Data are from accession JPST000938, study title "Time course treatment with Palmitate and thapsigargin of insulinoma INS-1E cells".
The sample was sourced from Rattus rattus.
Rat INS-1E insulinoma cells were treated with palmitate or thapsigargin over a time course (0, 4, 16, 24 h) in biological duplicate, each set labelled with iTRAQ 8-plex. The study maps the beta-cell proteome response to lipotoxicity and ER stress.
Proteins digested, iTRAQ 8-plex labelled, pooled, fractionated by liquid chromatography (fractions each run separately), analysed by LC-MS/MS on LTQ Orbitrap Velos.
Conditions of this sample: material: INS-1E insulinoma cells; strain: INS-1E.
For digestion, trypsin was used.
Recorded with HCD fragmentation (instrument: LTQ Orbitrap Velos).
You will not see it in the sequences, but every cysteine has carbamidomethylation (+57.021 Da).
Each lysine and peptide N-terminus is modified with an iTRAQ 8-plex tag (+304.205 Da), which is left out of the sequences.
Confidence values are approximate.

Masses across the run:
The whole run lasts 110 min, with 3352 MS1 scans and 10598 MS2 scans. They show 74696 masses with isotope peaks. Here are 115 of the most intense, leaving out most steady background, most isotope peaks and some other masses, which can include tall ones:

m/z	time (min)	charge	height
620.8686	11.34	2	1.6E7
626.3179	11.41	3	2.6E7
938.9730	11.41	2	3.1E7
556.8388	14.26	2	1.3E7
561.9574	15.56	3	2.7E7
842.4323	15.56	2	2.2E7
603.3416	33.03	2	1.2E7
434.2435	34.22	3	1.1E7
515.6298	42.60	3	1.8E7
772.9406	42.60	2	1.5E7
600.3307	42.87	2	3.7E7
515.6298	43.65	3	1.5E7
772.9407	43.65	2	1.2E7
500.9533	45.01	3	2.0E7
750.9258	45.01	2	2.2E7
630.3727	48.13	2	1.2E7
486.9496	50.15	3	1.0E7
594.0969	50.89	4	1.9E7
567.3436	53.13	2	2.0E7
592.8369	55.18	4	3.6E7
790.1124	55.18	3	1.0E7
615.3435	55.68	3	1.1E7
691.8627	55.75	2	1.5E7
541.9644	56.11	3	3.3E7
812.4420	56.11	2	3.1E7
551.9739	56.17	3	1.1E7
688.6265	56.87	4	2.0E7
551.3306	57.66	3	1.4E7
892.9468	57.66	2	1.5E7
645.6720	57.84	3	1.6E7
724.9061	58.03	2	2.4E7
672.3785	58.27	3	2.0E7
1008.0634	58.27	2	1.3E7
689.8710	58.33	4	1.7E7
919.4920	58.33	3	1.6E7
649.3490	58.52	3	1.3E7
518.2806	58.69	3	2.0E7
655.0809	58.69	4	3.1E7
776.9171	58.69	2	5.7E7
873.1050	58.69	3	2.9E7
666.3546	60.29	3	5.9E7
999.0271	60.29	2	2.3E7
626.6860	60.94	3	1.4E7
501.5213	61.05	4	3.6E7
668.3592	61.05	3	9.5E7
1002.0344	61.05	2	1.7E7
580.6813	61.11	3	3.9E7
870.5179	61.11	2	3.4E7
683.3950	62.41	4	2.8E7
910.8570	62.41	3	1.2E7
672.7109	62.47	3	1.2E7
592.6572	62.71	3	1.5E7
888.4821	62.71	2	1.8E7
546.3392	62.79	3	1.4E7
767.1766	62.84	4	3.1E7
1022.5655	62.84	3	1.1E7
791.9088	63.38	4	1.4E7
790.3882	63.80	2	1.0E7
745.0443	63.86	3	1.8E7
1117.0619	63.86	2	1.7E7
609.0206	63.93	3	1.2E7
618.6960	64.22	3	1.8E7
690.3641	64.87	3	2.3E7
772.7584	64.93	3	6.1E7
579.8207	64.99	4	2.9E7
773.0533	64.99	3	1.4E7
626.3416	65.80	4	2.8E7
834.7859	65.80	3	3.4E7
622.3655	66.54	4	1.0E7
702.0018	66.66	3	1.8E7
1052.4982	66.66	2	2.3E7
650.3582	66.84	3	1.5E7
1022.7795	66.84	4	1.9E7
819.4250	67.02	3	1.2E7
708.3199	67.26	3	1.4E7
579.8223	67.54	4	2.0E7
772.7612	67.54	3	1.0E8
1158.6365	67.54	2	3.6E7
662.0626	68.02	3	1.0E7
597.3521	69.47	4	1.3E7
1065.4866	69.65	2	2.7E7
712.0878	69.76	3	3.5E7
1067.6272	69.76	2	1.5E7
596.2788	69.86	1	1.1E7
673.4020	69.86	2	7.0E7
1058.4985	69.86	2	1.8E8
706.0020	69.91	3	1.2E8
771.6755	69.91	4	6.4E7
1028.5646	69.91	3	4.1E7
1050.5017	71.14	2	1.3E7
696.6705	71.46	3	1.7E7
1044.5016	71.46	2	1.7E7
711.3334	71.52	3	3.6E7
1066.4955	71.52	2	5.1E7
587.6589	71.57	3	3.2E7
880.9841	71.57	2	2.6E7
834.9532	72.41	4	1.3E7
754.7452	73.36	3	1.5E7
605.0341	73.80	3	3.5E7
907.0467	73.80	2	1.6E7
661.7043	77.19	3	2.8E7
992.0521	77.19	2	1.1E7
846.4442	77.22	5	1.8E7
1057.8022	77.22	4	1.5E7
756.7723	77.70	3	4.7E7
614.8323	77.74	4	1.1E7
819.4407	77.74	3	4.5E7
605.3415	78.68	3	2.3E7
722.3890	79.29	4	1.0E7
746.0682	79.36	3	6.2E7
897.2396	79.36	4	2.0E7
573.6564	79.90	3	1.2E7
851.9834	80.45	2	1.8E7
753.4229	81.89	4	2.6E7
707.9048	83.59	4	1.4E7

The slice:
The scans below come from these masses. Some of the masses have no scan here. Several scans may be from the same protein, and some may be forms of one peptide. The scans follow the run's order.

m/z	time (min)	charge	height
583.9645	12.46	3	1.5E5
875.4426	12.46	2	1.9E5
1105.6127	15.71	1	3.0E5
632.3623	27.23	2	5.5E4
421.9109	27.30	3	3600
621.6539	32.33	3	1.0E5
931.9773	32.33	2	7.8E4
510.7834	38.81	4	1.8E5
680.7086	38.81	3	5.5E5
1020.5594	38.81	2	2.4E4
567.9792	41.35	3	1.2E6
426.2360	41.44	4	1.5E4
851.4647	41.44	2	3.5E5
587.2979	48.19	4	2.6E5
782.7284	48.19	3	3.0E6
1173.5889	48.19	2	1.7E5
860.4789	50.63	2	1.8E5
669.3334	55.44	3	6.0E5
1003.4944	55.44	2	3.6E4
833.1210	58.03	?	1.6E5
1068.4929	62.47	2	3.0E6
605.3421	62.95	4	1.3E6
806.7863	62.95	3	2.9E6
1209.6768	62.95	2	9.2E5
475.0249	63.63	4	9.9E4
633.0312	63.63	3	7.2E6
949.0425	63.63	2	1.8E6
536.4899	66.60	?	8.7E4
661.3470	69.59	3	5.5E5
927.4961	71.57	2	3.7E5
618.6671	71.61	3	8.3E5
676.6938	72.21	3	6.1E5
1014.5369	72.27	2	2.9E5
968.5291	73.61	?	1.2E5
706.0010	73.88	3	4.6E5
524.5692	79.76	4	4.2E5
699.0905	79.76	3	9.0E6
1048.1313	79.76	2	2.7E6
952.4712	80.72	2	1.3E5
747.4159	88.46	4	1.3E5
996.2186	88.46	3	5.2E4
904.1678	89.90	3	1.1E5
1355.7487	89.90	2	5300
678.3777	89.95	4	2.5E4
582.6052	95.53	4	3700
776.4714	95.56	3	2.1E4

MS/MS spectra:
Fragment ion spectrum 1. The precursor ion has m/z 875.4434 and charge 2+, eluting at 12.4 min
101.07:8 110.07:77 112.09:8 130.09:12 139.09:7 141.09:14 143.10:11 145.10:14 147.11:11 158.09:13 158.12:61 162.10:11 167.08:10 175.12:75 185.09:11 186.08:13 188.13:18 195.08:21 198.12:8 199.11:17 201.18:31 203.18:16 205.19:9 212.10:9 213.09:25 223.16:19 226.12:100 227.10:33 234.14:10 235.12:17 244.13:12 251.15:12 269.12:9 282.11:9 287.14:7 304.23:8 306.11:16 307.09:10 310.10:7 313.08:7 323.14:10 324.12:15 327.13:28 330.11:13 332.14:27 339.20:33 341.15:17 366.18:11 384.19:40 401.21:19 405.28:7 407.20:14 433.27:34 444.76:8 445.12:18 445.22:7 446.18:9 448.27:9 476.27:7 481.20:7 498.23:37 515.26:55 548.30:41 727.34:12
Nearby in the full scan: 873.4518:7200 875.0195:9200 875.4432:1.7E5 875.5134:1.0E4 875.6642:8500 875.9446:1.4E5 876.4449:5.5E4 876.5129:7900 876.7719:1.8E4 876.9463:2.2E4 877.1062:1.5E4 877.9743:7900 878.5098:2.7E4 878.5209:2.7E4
Possible sequences:
- QDPQLHPDNPER, probability 0.99
Peak assignments:
m/z 175.12: y1
m/z 401.21: y3
m/z 515.26: y4
m/z 727.34: y6
m/z 433.27: b1
m/z 548.30: b2
m/z 158.09: y1-NH3
m/z 287.14: y2-NH3
m/z 384.19: y3-NH3
m/z 498.23: y4-NH3
m/z 405.28: a1
m/z 327.13: internal PDN
m/z 339.20: internal PQL
m/z 341.15: internal DPQ
m/z 476.27: internal PQLH
m/z 101.07: imm(Q)
m/z 110.07: imm(H)
m/z 112.09: imm(R-NH3)

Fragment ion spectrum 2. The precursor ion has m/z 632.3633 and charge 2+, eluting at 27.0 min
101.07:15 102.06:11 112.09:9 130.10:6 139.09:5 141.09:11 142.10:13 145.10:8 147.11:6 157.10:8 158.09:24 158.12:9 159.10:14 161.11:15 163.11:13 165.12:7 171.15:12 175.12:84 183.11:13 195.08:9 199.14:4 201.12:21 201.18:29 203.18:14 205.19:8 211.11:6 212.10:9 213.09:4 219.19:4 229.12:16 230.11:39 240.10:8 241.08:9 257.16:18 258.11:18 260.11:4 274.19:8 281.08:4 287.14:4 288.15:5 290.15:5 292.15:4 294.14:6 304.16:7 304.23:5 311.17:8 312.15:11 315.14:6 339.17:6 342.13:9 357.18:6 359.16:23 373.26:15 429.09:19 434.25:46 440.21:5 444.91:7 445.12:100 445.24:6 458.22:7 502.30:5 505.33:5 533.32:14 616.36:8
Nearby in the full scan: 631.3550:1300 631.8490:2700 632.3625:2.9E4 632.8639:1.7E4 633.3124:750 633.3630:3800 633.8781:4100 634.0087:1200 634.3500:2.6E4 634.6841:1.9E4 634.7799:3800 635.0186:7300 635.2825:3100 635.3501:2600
Possible sequences:
- EVTQEVVR, probability 0.99
Peak assignments:
m/z 175.12: y1
m/z 274.19: y2
m/z 373.26: y3
m/z 502.30: y4
m/z 434.25: b1
m/z 533.32: b2
m/z 158.09: y1-NH3
m/z 257.16: y2-NH3
m/z 616.36: b3-H2O
m/z 505.33: a2
m/z 339.17: internal QEV-H2O
m/z 357.18: internal QEV
m/z 359.16: internal TQE
m/z 458.22: internal VTQE
m/z 101.07: imm(Q)
m/z 102.06: imm(E)
m/z 112.09: imm(R-NH3)

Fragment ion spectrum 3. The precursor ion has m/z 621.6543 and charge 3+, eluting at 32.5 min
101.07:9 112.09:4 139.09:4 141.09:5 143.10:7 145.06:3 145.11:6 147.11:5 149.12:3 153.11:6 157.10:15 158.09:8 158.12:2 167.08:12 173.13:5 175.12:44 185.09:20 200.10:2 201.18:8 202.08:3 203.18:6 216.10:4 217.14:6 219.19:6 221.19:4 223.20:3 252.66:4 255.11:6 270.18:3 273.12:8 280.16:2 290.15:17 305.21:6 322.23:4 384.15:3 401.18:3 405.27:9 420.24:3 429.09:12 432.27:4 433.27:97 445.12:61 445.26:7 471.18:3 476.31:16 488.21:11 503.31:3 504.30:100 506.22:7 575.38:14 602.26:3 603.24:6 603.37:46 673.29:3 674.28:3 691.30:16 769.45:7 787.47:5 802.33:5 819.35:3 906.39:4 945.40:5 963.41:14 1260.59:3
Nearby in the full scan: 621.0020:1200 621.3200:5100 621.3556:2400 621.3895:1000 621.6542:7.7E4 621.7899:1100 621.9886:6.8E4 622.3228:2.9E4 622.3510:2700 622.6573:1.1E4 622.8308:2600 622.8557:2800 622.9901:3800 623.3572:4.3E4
Possible sequences:
- QAVPSIGSQANSEDR, probability 0.99
Peak assignments:
m/z 175.12: y1
m/z 290.15: y2
m/z 506.22: y4
m/z 691.30: y6
m/z 819.35: y7
m/z 906.39: y8
m/z 963.41: y9
m/z 1260.59: y12
m/z 433.27: b1
m/z 504.30: b2
m/z 603.37: b3
m/z 787.47: b5
m/z 158.09: y1-NH3
m/z 273.12: y2-NH3
m/z 401.18: y3-H2O
m/z 488.21: y4-H2O
m/z 602.26: y5-H2O
m/z 603.24: y5-NH3
m/z 673.29: y6-H2O
m/z 674.28: y6-NH3
m/z 802.33: y7-NH3
m/z 945.40: y9-H2O
m/z 769.45: b5-H2O
m/z 405.27: a1
m/z 476.31: a2
m/z 575.38: a3
m/z 145.06: internal GS
m/z 157.10: internal PS-CO
m/z 167.08: internal PS-H2O
m/z 185.09: internal PS
m/z 200.10: internal QA
m/z 202.08: internal NS
m/z 216.10: internal SQ
m/z 101.07: imm(Q)
m/z 112.09: imm(R-NH3)
m/z 305.21: whole tag

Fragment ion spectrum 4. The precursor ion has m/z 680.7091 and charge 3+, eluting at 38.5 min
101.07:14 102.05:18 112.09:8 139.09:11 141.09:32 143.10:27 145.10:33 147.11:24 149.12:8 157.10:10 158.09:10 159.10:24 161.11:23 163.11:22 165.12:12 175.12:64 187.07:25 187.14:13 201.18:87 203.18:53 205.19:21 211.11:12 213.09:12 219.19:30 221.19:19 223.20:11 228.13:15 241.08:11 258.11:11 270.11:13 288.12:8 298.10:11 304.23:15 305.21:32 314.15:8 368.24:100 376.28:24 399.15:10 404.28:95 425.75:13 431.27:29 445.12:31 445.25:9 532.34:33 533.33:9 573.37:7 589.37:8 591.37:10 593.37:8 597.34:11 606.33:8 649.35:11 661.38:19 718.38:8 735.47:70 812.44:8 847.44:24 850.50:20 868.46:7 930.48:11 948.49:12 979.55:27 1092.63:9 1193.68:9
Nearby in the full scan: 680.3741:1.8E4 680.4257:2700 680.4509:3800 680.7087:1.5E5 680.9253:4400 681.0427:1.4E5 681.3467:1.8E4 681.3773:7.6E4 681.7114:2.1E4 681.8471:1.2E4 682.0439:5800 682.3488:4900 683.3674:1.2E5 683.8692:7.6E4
Possible sequences:
- VQEGETIEDGAKR, probability 0.99
Peak assignments:
m/z 175.12: y1
m/z 735.47: y4
m/z 368.24: y4^2
m/z 850.50: y5
m/z 425.75: y5^2
m/z 979.55: y6
m/z 1092.63: y7
m/z 1193.68: y8
m/z 597.34: y8^2
m/z 404.28: b1
m/z 532.34: b2
m/z 661.38: b3
m/z 847.44: b5
m/z 948.49: b6
m/z 158.09: y1-NH3
m/z 930.48: b6-H2O
m/z 376.28: a1
m/z 187.07: internal EG
m/z 258.11: internal QE
m/z 270.11: internal GET-H2O
m/z 288.12: internal GET
m/z 101.07: imm(Q)
m/z 102.05: imm(E)
m/z 112.09: imm(R-NH3)
m/z 305.21: whole tag

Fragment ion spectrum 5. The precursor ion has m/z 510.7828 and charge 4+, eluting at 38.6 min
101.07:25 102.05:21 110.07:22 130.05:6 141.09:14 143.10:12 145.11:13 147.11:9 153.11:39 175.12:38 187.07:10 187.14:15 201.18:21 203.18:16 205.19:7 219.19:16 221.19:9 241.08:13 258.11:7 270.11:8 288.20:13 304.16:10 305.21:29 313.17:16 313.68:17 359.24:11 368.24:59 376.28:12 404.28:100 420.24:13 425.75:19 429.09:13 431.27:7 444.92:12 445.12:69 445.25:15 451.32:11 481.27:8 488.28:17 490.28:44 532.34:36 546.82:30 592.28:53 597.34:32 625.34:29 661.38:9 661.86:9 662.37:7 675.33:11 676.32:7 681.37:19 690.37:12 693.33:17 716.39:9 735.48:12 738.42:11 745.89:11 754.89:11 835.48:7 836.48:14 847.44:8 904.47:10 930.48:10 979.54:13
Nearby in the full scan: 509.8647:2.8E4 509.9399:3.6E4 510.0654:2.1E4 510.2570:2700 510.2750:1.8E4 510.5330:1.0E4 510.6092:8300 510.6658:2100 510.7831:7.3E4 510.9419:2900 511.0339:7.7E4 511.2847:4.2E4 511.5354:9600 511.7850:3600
Same neutral mass as scan 4, in a different charge state and at about the same time. Shared peaks include scan 4's b3, b5, y1, y4, y4^2, y5^2, y6 and y8^2.
Possible sequences:
- VQEGETIEDGAKR, probability 0.99
Peak assignments:
m/z 175.12: y1
m/z 735.48: y4
m/z 368.24: y4^2
m/z 425.75: y5^2
m/z 979.54: y6
m/z 490.28: y6^2
m/z 546.82: y7^2
m/z 597.34: y8^2
m/z 661.86: y9^2
m/z 690.37: y10^2
m/z 754.89: y11^2
m/z 404.28: b1
m/z 532.34: b2
m/z 661.38: b3
m/z 847.44: b5
m/z 481.27: y6-H2O^2
m/z 681.37: y10-H2O^2
m/z 745.89: y11-H2O^2
m/z 930.48: b6-H2O
m/z 376.28: a1
m/z 187.07: internal EG
m/z 258.11: internal QE
m/z 101.07: imm(Q)
m/z 102.05: imm(E)
m/z 305.21: whole tag
m/z 662.37: y9^2+i

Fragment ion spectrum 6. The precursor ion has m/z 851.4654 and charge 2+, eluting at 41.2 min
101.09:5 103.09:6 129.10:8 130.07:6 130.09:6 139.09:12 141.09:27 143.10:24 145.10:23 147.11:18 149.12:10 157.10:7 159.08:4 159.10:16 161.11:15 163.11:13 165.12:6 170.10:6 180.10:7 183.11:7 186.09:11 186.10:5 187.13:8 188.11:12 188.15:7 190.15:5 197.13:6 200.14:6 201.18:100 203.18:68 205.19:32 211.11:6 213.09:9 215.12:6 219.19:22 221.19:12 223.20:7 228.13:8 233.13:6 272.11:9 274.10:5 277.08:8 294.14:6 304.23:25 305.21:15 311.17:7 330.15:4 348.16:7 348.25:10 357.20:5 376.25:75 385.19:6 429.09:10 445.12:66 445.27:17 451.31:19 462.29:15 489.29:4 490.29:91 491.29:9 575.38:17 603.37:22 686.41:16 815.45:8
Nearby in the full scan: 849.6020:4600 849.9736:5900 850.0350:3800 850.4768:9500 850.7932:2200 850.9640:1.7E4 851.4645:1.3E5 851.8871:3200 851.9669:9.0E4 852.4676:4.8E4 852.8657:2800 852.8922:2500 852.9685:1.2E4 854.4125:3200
Possible sequences:
- ANLM[+15.9949]EVSADK, probability 0.85
Peak assignments:
m/z 451.31: y1
m/z 376.25: b1
m/z 490.29: b2
m/z 603.37: b3
m/z 686.41: b4-CH4SO
m/z 815.45: b5-CH4SO
m/z 348.25: a1
m/z 462.29: a2
m/z 575.38: a3
m/z 274.10: internal SAD
m/z 305.21: whole tag
m/z 491.29: b2+i

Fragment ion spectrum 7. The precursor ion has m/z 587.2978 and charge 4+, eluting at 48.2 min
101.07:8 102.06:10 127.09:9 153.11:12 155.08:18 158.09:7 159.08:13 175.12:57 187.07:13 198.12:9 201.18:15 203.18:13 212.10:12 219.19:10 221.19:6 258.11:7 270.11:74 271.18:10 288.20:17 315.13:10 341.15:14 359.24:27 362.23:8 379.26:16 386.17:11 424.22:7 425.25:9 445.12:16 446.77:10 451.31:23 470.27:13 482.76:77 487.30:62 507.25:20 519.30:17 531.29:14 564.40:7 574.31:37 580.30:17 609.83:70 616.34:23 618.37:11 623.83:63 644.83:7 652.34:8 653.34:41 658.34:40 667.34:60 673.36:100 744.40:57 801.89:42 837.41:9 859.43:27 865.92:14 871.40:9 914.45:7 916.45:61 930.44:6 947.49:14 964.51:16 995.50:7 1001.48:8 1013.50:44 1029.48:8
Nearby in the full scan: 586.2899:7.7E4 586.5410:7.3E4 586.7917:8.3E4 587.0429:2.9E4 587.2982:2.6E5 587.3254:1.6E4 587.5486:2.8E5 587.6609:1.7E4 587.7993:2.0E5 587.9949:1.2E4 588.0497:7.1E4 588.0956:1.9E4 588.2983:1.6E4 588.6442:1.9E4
Possible sequences:
- GW[+31.9898]LRDPNASPGDAGEQAIR, probability 0.90
Peak assignments:
m/z 175.12: y1
m/z 288.20: y2
m/z 359.24: y3
m/z 487.30: y4
m/z 616.34: y5
m/z 673.36: y6
m/z 744.40: y7
m/z 859.43: y8
m/z 916.45: y9
m/z 1013.50: y10
m/z 507.25: y10^2
m/z 362.23: b1
m/z 580.30: b2
m/z 425.25: b4^2
m/z 964.51: b5
m/z 482.76: b5^2
m/z 531.29: b6^2
m/z 623.83: b8^2
m/z 667.34: b9^2
m/z 801.89: b12^2
m/z 837.41: b13^2
m/z 865.92: b14^2
m/z 930.44: b15^2
m/z 158.09: y1-NH3
m/z 271.18: y2-NH3
m/z 470.27: y4-NH3
m/z 995.50: y10-H2O
m/z 947.49: b5-NH3
m/z 658.34: b9-H2O^2
m/z 127.09: internal PG-CO
m/z 155.08: internal PG
m/z 159.08: internal AS
m/z 187.07: internal DA
m/z 212.10: internal PN
m/z 258.11: internal EQ
m/z 270.11: internal PGD
m/z 315.13: internal GEQ
m/z 341.15: internal PGDA
m/z 386.17: internal AGEQ
m/z 101.07: imm(Q)
m/z 102.06: imm(E)

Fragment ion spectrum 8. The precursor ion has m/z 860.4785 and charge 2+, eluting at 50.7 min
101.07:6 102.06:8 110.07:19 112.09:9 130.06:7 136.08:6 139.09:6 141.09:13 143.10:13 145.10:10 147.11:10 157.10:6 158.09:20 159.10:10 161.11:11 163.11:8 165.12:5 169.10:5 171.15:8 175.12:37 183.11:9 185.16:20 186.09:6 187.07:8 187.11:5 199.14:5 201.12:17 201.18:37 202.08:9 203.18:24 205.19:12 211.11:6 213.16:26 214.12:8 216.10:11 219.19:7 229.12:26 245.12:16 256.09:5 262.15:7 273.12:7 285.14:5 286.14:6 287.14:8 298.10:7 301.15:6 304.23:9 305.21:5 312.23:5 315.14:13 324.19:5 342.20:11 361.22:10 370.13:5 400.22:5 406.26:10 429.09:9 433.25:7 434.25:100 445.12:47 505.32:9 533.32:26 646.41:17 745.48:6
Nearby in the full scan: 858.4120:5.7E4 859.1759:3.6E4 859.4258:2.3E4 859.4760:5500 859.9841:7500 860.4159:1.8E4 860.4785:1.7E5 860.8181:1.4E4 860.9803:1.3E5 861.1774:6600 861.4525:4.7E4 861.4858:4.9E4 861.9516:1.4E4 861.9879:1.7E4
Possible sequences:
- EVLVVNSQGEVSR, probability 0.99
Peak assignments:
m/z 175.12: y1
m/z 262.15: y2
m/z 361.22: y3
m/z 434.25: b1
m/z 533.32: b2
m/z 646.41: b3
m/z 745.48: b4
m/z 158.09: y1-NH3
m/z 245.12: y2-NH3
m/z 406.26: a1
m/z 505.32: a2
m/z 273.12: internal SQG
m/z 286.14: internal GEV
m/z 301.15: internal VNS
m/z 312.23: internal VLV
m/z 400.22: internal VVNS
m/z 101.07: imm(Q)
m/z 102.06: imm(E)
m/z 112.09: imm(R-NH3)
m/z 305.21: whole tag

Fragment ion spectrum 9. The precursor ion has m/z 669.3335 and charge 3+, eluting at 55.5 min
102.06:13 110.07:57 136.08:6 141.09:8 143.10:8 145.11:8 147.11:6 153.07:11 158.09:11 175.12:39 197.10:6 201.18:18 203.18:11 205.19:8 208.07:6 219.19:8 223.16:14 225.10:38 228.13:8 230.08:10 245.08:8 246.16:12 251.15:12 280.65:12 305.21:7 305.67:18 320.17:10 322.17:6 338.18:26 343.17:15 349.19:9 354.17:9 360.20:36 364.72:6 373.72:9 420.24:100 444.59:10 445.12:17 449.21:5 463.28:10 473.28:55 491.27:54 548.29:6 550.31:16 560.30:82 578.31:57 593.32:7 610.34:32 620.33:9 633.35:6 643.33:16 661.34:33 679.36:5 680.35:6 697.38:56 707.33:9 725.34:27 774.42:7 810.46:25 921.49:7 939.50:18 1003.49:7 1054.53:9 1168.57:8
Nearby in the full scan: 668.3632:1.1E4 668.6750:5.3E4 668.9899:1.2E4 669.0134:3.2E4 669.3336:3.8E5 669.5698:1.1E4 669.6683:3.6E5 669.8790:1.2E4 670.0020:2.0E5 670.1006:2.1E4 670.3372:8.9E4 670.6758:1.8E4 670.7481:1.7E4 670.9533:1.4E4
Possible sequences:
- DASM[+15.9949]LNDELSHINAR, probability 0.99
Peak assignments:
m/z 175.12: y1
m/z 246.16: y2
m/z 360.20: y3
m/z 473.28: y4
m/z 610.34: y5
m/z 305.67: y5^2
m/z 697.38: y6
m/z 349.19: y6^2
m/z 810.46: y7
m/z 939.50: y8
m/z 1054.53: y9
m/z 1168.57: y10
m/z 420.24: b1
m/z 491.27: b2
m/z 578.31: b3
m/z 725.34: b4
m/z 158.09: y1-NH3
m/z 343.17: y3-NH3
m/z 593.32: y5-NH3
m/z 679.36: y6-H2O
m/z 680.35: y6-NH3
m/z 921.49: y8-H2O
m/z 560.30: b3-H2O
m/z 661.34: b4-CH4SO
m/z 707.33: b4-H2O
m/z 774.42: b5-CH4SO
m/z 463.28: a2
m/z 550.31: a3
m/z 1003.49: prec^2
m/z 197.10: internal SH-CO
m/z 223.16: internal HI-CO
m/z 225.10: internal SH
m/z 228.13: internal LN
m/z 230.08: internal ND
m/z 245.08: internal DE
m/z 251.15: internal HI
m/z 320.17: internal LSH-H2O
m/z 338.18: internal LSH
m/z 102.06: imm(E)
m/z 110.07: imm(H)
m/z 305.21: whole tag

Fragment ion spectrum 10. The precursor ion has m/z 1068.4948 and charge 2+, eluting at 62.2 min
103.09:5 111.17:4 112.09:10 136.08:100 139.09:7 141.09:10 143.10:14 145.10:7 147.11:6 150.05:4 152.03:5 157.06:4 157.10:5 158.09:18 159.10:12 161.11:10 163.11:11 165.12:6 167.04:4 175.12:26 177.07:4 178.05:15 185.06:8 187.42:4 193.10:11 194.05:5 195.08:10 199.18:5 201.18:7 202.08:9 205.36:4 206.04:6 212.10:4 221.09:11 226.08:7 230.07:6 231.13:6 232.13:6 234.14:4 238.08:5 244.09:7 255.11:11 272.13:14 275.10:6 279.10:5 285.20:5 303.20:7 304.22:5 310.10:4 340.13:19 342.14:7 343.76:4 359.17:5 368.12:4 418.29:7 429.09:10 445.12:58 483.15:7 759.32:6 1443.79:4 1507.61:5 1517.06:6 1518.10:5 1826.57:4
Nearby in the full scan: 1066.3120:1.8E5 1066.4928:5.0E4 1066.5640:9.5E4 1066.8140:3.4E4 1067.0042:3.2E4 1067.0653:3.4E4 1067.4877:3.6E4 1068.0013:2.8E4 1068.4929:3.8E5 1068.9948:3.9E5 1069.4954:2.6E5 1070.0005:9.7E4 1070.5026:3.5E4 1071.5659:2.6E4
Possible sequences: unknown

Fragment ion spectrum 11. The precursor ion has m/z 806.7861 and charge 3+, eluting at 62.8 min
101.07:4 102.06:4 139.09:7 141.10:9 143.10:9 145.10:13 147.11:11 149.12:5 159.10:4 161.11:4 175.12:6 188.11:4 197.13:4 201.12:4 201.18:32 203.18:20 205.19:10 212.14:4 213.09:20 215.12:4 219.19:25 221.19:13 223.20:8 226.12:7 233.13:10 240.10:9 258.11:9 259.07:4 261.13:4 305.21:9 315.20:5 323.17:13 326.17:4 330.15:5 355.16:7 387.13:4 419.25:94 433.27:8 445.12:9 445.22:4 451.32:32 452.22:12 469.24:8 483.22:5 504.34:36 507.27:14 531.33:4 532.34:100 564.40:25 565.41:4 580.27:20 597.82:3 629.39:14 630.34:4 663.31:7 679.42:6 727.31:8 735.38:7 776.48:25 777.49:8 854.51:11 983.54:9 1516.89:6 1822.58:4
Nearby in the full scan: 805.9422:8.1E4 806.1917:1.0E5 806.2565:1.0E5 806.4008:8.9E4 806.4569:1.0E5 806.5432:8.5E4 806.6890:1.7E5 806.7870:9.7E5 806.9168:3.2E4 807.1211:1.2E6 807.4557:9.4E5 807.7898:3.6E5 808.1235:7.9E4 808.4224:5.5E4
Possible sequences:
- NLPPQEQM[+15.9949]ISALPDIK, probability 0.99
Peak assignments:
m/z 451.32: y1
m/z 564.40: y2
m/z 679.42: y3
m/z 776.48: y4
m/z 419.25: b1
m/z 532.34: b2
m/z 629.39: b3
m/z 854.51: b5
m/z 983.54: b6
m/z 504.34: a2
m/z 201.12: internal IS
m/z 213.09: internal PD
m/z 226.12: internal PQ
m/z 233.13: internal M[+15.9949]I-CO
m/z 240.10: internal QE-H2O
m/z 258.11: internal QE
m/z 261.13: internal M[+15.9949]I
m/z 323.17: internal PPQ
m/z 326.17: internal LPD
m/z 355.16: internal PQE
m/z 452.22: internal PPQE
m/z 483.22: internal PQEQ
m/z 580.27: internal PPQEQ
m/z 727.31: internal PPQEQM[+15.9949]
m/z 101.07: imm(Q)
m/z 102.06: imm(E)
m/z 305.21: whole tag
m/z 565.41: y2+i
m/z 777.49: y4+i

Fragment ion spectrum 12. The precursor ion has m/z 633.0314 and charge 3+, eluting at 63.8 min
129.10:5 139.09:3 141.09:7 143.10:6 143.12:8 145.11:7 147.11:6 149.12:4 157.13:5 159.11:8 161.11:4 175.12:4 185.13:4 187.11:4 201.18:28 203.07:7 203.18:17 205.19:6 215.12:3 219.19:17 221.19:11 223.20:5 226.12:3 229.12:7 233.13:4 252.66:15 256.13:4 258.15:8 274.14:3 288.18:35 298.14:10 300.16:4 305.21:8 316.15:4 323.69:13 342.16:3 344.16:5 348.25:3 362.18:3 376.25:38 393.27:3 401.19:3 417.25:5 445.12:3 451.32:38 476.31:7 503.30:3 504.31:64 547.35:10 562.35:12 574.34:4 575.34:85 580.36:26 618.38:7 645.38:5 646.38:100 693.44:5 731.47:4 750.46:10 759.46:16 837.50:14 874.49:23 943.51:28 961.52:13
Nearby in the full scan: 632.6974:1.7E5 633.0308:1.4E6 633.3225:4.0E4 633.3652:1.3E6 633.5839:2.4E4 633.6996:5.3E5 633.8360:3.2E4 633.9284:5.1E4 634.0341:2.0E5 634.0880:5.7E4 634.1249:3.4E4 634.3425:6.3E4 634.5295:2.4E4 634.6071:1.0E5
Possible sequences:
- AQAALDSVSGLEK, probability 0.99
Peak assignments:
m/z 451.32: y1
m/z 580.36: y2
m/z 693.44: y3
m/z 750.46: y4
m/z 837.50: y5
m/z 376.25: b1
m/z 504.31: b2
m/z 575.34: b3
m/z 646.38: b4
m/z 759.46: b5
m/z 874.49: b6
m/z 961.52: b7
m/z 562.35: y2-H2O
m/z 503.30: y7-H2O^2
m/z 943.51: b7-H2O
m/z 348.25: a1
m/z 476.31: a2
m/z 547.35: a3
m/z 618.38: a4
m/z 731.47: a5
m/z 157.13: internal AL-CO
m/z 159.11: internal SV-CO
m/z 185.13: internal AL
m/z 187.11: internal SV
m/z 203.07: internal DS
m/z 229.12: internal LD
m/z 256.13: internal SVS-H2O
m/z 258.15: internal SGL
m/z 274.14: internal SVS
m/z 298.14: internal LDS-H2O
m/z 300.16: internal ALD
m/z 316.15: internal LDS
m/z 305.21: whole tag

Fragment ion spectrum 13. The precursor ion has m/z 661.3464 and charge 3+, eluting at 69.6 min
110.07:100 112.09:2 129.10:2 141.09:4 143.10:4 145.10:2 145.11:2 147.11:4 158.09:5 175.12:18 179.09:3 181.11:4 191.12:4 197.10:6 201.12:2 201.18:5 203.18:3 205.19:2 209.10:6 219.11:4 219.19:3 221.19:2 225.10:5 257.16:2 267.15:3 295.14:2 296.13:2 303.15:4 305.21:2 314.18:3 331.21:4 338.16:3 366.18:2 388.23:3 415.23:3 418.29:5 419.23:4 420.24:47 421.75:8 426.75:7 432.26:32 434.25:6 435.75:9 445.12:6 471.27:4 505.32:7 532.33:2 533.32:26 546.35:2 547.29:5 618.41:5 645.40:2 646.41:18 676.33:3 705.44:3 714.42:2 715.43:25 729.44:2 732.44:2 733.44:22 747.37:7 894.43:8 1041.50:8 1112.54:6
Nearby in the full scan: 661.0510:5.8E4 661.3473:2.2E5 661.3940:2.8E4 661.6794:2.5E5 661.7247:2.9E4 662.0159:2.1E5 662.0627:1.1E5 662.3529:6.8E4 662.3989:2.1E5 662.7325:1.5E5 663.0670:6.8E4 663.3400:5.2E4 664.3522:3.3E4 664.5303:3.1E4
Possible sequences:
- DLLSHAFFAEDTGVR, probability 0.99
Peak assignments:
m/z 175.12: y1
m/z 331.21: y3
m/z 432.26: y4
m/z 547.29: y5
m/z 676.33: y6
m/z 747.37: y7
m/z 894.43: y8
m/z 1041.50: y9
m/z 1112.54: y10
m/z 420.24: b1
m/z 533.32: b2
m/z 646.41: b3
m/z 733.44: b4
m/z 435.75: b5^2
m/z 471.27: b6^2
m/z 158.09: y1-NH3
m/z 257.16: y2-NH3
m/z 314.18: y3-NH3
m/z 415.23: y4-NH3
m/z 715.43: b4-H2O
m/z 426.75: b5-H2O^2
m/z 505.32: a2
m/z 618.41: a3
m/z 705.44: a4
m/z 181.11: internal HA-CO
m/z 191.12: internal AF-CO
m/z 197.10: internal SH-CO
m/z 201.12: internal LS
m/z 209.10: internal HA
m/z 219.11: internal AF
m/z 225.10: internal SH
m/z 267.15: internal FF-CO
m/z 295.14: internal FF
m/z 296.13: internal SHA
m/z 366.18: internal AFF
m/z 110.07: imm(H)
m/z 112.09: imm(R-NH3)
m/z 305.21: whole tag

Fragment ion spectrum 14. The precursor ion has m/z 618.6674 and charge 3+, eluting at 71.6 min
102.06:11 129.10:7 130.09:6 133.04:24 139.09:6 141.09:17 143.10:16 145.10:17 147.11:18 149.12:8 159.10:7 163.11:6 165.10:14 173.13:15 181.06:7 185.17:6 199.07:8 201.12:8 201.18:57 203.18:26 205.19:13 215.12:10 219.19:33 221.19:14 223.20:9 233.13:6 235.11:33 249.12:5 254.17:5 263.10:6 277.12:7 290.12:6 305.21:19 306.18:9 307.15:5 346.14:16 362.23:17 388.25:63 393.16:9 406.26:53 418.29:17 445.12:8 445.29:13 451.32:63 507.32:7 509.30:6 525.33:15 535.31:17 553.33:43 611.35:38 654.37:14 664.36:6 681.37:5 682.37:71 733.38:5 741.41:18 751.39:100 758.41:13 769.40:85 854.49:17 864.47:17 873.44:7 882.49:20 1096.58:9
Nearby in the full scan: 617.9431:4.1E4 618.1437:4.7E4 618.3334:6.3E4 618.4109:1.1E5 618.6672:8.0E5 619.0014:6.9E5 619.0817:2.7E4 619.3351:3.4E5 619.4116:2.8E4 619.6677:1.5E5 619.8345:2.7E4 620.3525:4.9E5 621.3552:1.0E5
Possible sequences:
- TFESLVDFCK, probability 0.99
Peak assignments:
m/z 451.32: y1
m/z 611.35: y2
m/z 306.18: y2^2
m/z 758.41: y3
m/z 873.44: y4
m/z 406.26: b1
m/z 553.33: b2
m/z 682.37: b3
m/z 769.40: b4
m/z 882.49: b5
m/z 1096.58: b7
m/z 535.31: b2-H2O
m/z 664.36: b3-H2O
m/z 751.39: b4-H2O
m/z 864.47: b5-H2O
m/z 525.33: a2
m/z 654.37: a3
m/z 741.41: a4
m/z 854.49: a5
m/z 173.13: internal SL-CO
m/z 201.12: internal SL
m/z 235.11: internal DF-CO
m/z 249.12: internal FE-CO
m/z 263.10: internal DF
m/z 277.12: internal FE
m/z 102.06: imm(E)
m/z 133.04: imm(C(cam))
m/z 305.21: whole tag

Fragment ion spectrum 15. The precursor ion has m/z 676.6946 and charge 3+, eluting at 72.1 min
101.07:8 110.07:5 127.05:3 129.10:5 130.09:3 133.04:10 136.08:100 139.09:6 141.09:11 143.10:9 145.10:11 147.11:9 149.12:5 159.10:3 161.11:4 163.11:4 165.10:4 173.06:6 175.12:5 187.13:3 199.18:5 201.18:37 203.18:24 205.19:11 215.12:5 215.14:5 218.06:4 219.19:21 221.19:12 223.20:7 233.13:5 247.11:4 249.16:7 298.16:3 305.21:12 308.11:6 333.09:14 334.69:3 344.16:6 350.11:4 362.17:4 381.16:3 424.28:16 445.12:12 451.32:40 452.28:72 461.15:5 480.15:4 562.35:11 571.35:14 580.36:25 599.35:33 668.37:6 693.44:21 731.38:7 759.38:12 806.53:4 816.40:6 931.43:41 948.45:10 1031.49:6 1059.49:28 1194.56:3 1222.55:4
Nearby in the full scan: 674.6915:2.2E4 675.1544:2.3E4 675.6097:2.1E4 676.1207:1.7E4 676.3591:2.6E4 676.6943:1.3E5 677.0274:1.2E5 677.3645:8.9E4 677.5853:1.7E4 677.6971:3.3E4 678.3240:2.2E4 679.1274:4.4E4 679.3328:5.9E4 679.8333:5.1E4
Possible sequences:
- FFCGDQYILEK, probability 0.99
Peak assignments:
m/z 451.32: y1
m/z 580.36: y2
m/z 693.44: y3
m/z 806.53: y4
m/z 452.28: b1
m/z 599.35: b2
m/z 759.38: b3
m/z 816.40: b4
m/z 931.43: b5
m/z 1059.49: b6
m/z 1222.55: b7
m/z 562.35: y2-H2O
m/z 424.28: a1
m/z 571.35: a2
m/z 731.38: a3
m/z 1031.49: a6
m/z 1194.56: a7
m/z 173.06: internal GD
m/z 218.06: internal CG
m/z 308.11: internal FC
m/z 333.09: internal CGD
m/z 461.15: internal CGDQ
m/z 480.15: internal FCGD
m/z 101.07: imm(Q)
m/z 133.04: imm(C(cam))
m/z 136.08: imm(Y)
m/z 305.21: whole tag

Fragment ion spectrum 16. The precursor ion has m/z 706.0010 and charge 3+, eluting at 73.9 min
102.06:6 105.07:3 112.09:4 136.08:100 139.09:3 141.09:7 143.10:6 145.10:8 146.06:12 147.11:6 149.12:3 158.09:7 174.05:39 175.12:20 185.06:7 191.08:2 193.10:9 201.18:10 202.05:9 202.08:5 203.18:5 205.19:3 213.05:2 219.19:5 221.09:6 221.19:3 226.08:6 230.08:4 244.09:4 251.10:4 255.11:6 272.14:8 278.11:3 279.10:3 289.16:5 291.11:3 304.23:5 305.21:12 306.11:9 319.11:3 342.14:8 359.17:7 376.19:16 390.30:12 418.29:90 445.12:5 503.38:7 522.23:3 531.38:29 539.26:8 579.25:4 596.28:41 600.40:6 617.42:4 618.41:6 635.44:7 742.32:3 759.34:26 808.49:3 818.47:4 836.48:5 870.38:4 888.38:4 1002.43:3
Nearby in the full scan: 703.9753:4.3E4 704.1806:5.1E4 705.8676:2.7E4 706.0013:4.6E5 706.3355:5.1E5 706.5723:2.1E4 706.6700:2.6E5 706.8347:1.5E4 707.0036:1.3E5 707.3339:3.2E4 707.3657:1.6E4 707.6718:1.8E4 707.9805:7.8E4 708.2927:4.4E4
Possible sequences: no reliable match

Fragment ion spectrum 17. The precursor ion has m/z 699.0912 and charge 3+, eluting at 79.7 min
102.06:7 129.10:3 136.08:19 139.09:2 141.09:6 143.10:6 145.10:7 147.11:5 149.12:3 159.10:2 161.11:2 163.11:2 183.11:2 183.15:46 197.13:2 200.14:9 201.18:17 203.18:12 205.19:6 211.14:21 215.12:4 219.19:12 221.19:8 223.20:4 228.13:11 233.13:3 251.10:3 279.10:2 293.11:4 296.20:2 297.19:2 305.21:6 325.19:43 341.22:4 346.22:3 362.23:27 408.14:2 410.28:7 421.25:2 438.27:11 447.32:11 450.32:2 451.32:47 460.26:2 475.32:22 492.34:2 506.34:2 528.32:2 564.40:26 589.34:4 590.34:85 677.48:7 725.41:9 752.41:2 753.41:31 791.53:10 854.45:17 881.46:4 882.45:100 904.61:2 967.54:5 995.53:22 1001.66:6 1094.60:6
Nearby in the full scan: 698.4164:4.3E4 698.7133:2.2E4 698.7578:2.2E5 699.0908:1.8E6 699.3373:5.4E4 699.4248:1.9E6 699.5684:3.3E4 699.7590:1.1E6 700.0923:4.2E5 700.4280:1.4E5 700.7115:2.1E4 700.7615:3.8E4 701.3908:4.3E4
Possible sequences:
- GIDYEIVPINLIK, probability 0.99
Peak assignments:
m/z 451.32: y1
m/z 564.40: y2
m/z 677.48: y3
m/z 791.53: y4
m/z 904.61: y5
m/z 1001.66: y6
m/z 362.23: b1
m/z 475.32: b2
m/z 590.34: b3
m/z 753.41: b4
m/z 882.45: b5
m/z 995.53: b6
m/z 1094.60: b7
m/z 447.32: a2
m/z 725.41: a4
m/z 854.45: a5
m/z 967.54: a6
m/z 183.15: internal PI-CO
m/z 197.13: internal VP
m/z 200.14: internal IN-CO
m/z 211.14: internal PI
m/z 228.13: internal IN
m/z 251.10: internal DY-CO
m/z 279.10: internal DY
m/z 293.11: internal YE
m/z 325.19: internal PIN
m/z 341.22: internal INL
m/z 408.14: internal DYE
m/z 438.27: internal PINL
m/z 102.06: imm(E)
m/z 136.08: imm(Y)
m/z 305.21: whole tag

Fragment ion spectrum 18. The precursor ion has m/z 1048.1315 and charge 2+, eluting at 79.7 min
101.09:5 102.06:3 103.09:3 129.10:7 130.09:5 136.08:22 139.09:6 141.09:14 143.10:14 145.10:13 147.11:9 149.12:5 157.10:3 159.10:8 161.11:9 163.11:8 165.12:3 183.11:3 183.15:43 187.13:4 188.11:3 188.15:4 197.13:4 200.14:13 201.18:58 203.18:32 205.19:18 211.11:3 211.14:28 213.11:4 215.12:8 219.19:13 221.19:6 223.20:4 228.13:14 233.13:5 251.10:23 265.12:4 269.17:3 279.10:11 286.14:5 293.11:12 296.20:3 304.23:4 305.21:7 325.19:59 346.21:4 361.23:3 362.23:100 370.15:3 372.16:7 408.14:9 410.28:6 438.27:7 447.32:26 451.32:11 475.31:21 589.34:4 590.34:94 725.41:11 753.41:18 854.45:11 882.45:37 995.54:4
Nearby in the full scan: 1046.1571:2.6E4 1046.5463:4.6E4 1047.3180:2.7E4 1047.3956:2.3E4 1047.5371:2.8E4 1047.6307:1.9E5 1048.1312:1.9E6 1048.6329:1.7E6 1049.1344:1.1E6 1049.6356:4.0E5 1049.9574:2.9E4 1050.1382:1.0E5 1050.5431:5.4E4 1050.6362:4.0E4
The same neutral mass as scan 17, in a different charge state and at about the same time. Recurring here: that scan's b1, b2, b3, b4, b5, b6 and y1.
Possible sequences:
- GIDYEIVPINLIK, probability 0.99
Peak assignments:
m/z 451.32: y1
m/z 362.23: b1
m/z 475.31: b2
m/z 590.34: b3
m/z 753.41: b4
m/z 882.45: b5
m/z 995.54: b6
m/z 447.32: a2
m/z 725.41: a4
m/z 854.45: a5
m/z 325.19: internal PIN
m/z 408.14: internal DYE
m/z 438.27: internal PINL
m/z 102.06: imm(E)
m/z 136.08: imm(Y)
m/z 305.21: whole tag

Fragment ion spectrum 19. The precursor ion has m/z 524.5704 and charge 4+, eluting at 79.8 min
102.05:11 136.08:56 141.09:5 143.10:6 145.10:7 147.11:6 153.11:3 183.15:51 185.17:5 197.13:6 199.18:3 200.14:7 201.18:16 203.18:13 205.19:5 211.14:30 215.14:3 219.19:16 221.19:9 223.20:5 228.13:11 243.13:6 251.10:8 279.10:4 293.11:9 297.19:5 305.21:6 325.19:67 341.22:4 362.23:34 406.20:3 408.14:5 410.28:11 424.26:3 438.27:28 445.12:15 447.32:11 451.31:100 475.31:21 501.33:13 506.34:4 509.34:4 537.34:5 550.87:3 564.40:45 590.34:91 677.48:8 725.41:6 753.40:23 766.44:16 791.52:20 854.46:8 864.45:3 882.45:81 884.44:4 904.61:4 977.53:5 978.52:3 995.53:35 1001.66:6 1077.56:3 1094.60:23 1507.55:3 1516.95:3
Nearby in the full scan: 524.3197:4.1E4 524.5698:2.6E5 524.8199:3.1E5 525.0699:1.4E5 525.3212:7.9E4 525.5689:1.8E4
Same neutral mass as scan 17, at another charge and at about the same time. Shared peaks include scan 17's b6, b7, y1, y2, y3, y4, y5 and y6.
Possible sequences:
- GIDYEIVPINLIK, probability 0.99
Peak assignments:
m/z 451.31: y1
m/z 564.40: y2
m/z 677.48: y3
m/z 791.52: y4
m/z 904.61: y5
m/z 1001.66: y6
m/z 501.33: y6^2
m/z 550.87: y7^2
m/z 362.23: b1
m/z 475.31: b2
m/z 590.34: b3
m/z 753.40: b4
m/z 882.45: b5
m/z 995.53: b6
m/z 1094.60: b7
m/z 977.53: b6-H2O
m/z 447.32: a2
m/z 725.41: a4
m/z 854.46: a5
m/z 183.15: internal PI-CO
m/z 197.13: internal VP
m/z 200.14: internal IN-CO
m/z 211.14: internal PI
m/z 215.14: internal EI-CO
m/z 228.13: internal IN
m/z 243.13: internal EI
m/z 251.10: internal DY-CO
m/z 279.10: internal DY
m/z 293.11: internal YE
m/z 325.19: internal PIN
m/z 341.22: internal INL
m/z 406.20: internal YEI
m/z 408.14: internal DYE
m/z 424.26: internal VPIN
m/z 438.27: internal PINL
m/z 102.05: imm(E)
m/z 136.08: imm(Y)
m/z 305.21: whole tag
m/z 978.52: b6-H2O+i

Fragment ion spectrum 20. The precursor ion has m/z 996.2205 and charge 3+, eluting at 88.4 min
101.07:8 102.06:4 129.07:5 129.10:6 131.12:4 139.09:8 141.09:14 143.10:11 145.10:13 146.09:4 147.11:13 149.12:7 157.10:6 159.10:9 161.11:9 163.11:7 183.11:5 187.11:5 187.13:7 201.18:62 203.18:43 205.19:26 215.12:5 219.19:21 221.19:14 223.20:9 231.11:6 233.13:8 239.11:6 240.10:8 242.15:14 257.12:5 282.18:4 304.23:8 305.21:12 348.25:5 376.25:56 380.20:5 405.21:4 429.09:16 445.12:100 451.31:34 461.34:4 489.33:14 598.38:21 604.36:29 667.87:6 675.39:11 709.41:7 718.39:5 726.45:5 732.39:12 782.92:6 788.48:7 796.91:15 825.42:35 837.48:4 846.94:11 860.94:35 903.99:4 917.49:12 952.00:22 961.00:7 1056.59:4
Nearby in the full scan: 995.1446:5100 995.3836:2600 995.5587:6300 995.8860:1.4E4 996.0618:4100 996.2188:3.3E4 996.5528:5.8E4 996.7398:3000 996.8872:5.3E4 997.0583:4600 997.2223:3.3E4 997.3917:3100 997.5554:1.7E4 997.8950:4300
Possible sequences:
- AIDALREFNEEGALSVLQQFK, probability 0.99
Peak assignments:
m/z 451.31: y1
m/z 598.38: y2
m/z 726.45: y3
m/z 376.25: b1
m/z 489.33: b2
m/z 604.36: b3
m/z 675.39: b4
m/z 788.48: b5
m/z 667.87: b9^2
m/z 732.39: b10^2
m/z 796.91: b11^2
m/z 825.42: b12^2
m/z 860.94: b13^2
m/z 917.49: b14^2
m/z 961.00: b15^2
m/z 709.41: y3-NH3
m/z 837.48: y4-NH3
m/z 1056.59: b7-NH3
m/z 952.00: b15-H2O^2
m/z 348.25: a1
m/z 461.34: a2
m/z 242.15: internal GAL
m/z 101.07: imm(Q)
m/z 102.06: imm(E)
m/z 305.21: whole tag

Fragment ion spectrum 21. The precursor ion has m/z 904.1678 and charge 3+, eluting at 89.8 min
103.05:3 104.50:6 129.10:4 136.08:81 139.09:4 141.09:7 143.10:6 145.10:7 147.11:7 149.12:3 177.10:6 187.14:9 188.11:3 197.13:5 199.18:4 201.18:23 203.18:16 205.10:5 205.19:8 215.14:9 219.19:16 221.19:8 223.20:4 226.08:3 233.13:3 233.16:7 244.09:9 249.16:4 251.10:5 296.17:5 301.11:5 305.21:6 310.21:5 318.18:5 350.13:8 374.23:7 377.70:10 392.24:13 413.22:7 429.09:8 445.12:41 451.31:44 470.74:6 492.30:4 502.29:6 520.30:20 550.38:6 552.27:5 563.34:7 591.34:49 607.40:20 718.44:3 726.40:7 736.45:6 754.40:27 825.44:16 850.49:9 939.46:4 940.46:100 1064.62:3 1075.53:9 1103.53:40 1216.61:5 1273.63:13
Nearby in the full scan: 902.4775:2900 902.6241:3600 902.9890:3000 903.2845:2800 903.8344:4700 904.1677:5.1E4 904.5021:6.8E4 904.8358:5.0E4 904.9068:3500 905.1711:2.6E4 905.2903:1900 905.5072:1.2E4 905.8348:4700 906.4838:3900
Possible sequences:
- SQAYADYIGFILTLNEGVK, probability 0.99
Peak assignments:
m/z 451.31: y1
m/z 550.38: y2
m/z 607.40: y3
m/z 736.45: y4
m/z 850.49: y5
m/z 1064.62: y7
m/z 392.24: b1
m/z 520.30: b2
m/z 591.34: b3
m/z 754.40: b4
m/z 825.44: b5
m/z 940.46: b6
m/z 1103.53: b7
m/z 1216.61: b8
m/z 1273.63: b9
m/z 718.44: y4-H2O
m/z 502.29: b2-H2O
m/z 492.30: a2
m/z 563.34: a3
m/z 726.40: a4
m/z 1075.53: a7
m/z 177.10: internal GF-CO
m/z 187.14: internal LT-CO
m/z 197.13: internal LT-H2O
m/z 205.10: internal GF
m/z 215.14: internal LT
m/z 226.08: internal NE-H2O
m/z 244.09: internal NE
m/z 301.11: internal NEG
m/z 318.18: internal IGF
m/z 350.13: internal YAD
m/z 136.08: imm(Y)
m/z 305.21: whole tag

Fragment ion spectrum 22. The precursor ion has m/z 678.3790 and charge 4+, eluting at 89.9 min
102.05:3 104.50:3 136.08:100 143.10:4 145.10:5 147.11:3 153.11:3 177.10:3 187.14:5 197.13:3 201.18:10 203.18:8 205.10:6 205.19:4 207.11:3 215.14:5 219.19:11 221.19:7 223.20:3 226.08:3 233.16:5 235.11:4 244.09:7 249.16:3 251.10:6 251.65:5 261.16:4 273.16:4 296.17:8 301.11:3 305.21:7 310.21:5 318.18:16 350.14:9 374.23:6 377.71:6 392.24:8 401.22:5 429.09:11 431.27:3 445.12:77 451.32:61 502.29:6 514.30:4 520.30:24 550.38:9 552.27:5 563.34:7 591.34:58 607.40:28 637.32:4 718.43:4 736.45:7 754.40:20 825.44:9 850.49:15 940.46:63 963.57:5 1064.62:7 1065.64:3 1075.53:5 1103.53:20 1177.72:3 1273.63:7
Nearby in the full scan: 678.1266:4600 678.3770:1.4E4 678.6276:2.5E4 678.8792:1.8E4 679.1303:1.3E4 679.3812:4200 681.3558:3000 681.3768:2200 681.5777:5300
The same neutral mass as scan 21, in a different charge state and at about the same time. Shared peaks include scan 21's b7, b9, y1, y2, y3, y4, y5 and y7.
Possible sequences:
- SQAYADYIGFILTLNEGVK, probability 0.99
Peak assignments:
m/z 451.32: y1
m/z 550.38: y2
m/z 607.40: y3
m/z 736.45: y4
m/z 850.49: y5
m/z 963.57: y6
m/z 1064.62: y7
m/z 1177.72: y8
m/z 392.24: b1
m/z 520.30: b2
m/z 591.34: b3
m/z 754.40: b4
m/z 825.44: b5
m/z 940.46: b6
m/z 1103.53: b7
m/z 1273.63: b9
m/z 718.43: y4-H2O
m/z 502.29: b2-H2O
m/z 563.34: a3
m/z 1075.53: a7
m/z 177.10: internal GF-CO
m/z 187.14: internal LT-CO
m/z 197.13: internal LT-H2O
m/z 205.10: internal GF
m/z 207.11: internal AY-CO
m/z 215.14: internal LT
m/z 226.08: internal NE-H2O
m/z 233.16: internal FI-CO
m/z 235.11: internal AY
m/z 244.09: internal NE
m/z 261.16: internal FI
m/z 301.11: internal NEG
m/z 318.18: internal IGF
m/z 350.14: internal YAD
m/z 431.27: internal IGFI
m/z 102.05: imm(E)
m/z 136.08: imm(Y)
m/z 305.21: whole tag
m/z 1065.64: y7+i

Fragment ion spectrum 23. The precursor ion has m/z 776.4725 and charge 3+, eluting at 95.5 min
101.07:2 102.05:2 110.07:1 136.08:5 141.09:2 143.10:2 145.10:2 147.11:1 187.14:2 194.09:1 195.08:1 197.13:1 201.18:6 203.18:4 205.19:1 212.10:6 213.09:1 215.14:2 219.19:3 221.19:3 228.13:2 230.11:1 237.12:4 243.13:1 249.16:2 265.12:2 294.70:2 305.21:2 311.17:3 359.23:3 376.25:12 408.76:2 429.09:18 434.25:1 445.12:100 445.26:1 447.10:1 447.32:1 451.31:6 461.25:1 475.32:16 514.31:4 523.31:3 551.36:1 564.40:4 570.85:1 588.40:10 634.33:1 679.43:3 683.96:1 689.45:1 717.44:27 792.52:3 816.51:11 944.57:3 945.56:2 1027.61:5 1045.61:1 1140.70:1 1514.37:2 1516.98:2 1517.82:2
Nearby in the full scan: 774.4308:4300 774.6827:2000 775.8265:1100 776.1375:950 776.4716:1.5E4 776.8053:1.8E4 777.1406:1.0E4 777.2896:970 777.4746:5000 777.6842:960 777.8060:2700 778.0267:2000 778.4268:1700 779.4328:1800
Possible sequences:
- AVIEVQTLITYLDLK, probability 0.99
Peak assignments:
m/z 451.31: y1
m/z 564.40: y2
m/z 679.43: y3
m/z 792.52: y4
m/z 376.25: b1
m/z 475.32: b2
m/z 588.40: b3
m/z 717.44: b4
m/z 816.51: b5
m/z 944.57: b6
m/z 1045.61: b7
m/z 1027.61: b7-H2O
m/z 1140.70: b8-H2O
m/z 447.32: a2
m/z 689.45: a4
m/z 101.07: imm(Q)
m/z 102.05: imm(E)
m/z 136.08: imm(Y)
m/z 305.21: whole tag

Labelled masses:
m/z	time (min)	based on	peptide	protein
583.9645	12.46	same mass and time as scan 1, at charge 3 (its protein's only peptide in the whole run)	QDPQLHPDNPER	Mrpl28 (rests on one peptide)
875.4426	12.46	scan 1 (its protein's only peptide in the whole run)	QDPQLHPDNPER	Mrpl28 (rests on one peptide)
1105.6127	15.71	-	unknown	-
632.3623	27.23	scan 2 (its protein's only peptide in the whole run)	EVTQEVVR	Evpl (rests on one peptide)
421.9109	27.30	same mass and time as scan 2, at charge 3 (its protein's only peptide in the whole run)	EVTQEVVR	Evpl (rests on one peptide)
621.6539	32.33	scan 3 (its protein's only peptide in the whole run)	QAVPSIGSQANSEDR	Cdkn1b (rests on one peptide)
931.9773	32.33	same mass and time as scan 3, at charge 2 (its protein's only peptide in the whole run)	QAVPSIGSQANSEDR	Cdkn1b (rests on one peptide)
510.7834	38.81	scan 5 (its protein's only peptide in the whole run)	VQEGETIEDGAKR	Nudt1 (rests on one peptide)
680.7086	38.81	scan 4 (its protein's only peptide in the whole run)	VQEGETIEDGAKR	Nudt1 (rests on one peptide)
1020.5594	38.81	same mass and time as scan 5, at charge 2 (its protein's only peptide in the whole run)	VQEGETIEDGAKR	Nudt1 (rests on one peptide)
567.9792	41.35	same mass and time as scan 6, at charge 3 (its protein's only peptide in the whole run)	ANLM[+15.9949]EVSADK	Ssb (rests on one peptide)
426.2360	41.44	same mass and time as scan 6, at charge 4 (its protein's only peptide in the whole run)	ANLM[+15.9949]EVSADK	Ssb (rests on one peptide)
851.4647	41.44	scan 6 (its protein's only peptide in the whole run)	ANLM[+15.9949]EVSADK	Ssb (rests on one peptide)
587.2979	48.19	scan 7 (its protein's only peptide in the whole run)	GW[+31.9898]LRDPNASPGDAGEQAIR	Vcl (rests on one peptide)
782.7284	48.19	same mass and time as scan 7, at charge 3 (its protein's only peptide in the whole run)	GW[+31.9898]LRDPNASPGDAGEQAIR	Vcl (rests on one peptide)
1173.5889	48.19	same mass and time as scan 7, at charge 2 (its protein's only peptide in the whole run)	GW[+31.9898]LRDPNASPGDAGEQAIR	Vcl (rests on one peptide)
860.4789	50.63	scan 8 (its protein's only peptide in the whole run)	EVLVVNSQGEVSR	Bptf (rests on one peptide)
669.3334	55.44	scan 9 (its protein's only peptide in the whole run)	DASM[+15.9949]LNDELSHINAR	Traf7 (rests on one peptide)
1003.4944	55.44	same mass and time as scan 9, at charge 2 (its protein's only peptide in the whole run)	DASM[+15.9949]LNDELSHINAR	Traf7 (rests on one peptide)
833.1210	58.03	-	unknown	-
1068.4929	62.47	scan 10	unknown	-
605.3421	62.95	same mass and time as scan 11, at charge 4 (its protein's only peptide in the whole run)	NLPPQEQM[+15.9949]ISALPDIK	Ppm1g (rests on one peptide)
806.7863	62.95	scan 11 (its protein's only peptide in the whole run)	NLPPQEQM[+15.9949]ISALPDIK	Ppm1g (rests on one peptide)
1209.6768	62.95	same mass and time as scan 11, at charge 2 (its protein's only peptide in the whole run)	NLPPQEQM[+15.9949]ISALPDIK	Ppm1g (rests on one peptide)
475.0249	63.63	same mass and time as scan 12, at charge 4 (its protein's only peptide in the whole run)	AQAALDSVSGLEK	Hip1r (rests on one peptide)
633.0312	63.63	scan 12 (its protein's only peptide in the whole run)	AQAALDSVSGLEK	Hip1r (rests on one peptide)
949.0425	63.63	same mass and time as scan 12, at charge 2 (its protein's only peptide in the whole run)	AQAALDSVSGLEK	Hip1r (rests on one peptide)
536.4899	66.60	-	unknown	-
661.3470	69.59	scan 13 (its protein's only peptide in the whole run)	DLLSHAFFAEDTGVR	Wnk2 (rests on one peptide)
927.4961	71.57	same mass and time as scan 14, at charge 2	TFESLVDFCK	Hadh
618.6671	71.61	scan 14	TFESLVDFCK	Hadh
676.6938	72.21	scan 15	FFCGDQYILEK	Crybg3
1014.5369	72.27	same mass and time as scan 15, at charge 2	FFCGDQYILEK	Crybg3
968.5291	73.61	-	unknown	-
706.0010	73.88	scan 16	unknown	-
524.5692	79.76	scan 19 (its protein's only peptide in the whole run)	GIDYEIVPINLIK	Gstz1 (rests on one peptide)
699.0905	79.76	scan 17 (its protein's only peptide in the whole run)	GIDYEIVPINLIK	Gstz1 (rests on one peptide)
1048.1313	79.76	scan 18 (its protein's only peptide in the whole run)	GIDYEIVPINLIK	Gstz1 (rests on one peptide)
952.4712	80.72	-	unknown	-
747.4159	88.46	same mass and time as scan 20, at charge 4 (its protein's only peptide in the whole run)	AIDALREFNEEGALSVLQQFK	Hnrnpr (rests on one peptide)
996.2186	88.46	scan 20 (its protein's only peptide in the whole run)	AIDALREFNEEGALSVLQQFK	Hnrnpr (rests on one peptide)
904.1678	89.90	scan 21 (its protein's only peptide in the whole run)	SQAYADYIGFILTLNEGVK	Ptpa (rests on one peptide)
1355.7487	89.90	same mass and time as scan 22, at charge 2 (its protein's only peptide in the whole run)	SQAYADYIGFILTLNEGVK	Ptpa (rests on one peptide)
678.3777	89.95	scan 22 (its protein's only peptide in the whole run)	SQAYADYIGFILTLNEGVK	Ptpa (rests on one peptide)
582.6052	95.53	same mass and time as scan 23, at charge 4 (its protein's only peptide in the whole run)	AVIEVQTLITYLDLK	Bag5 (rests on one peptide)
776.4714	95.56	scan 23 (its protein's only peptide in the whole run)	AVIEVQTLITYLDLK	Bag5 (rests on one peptide)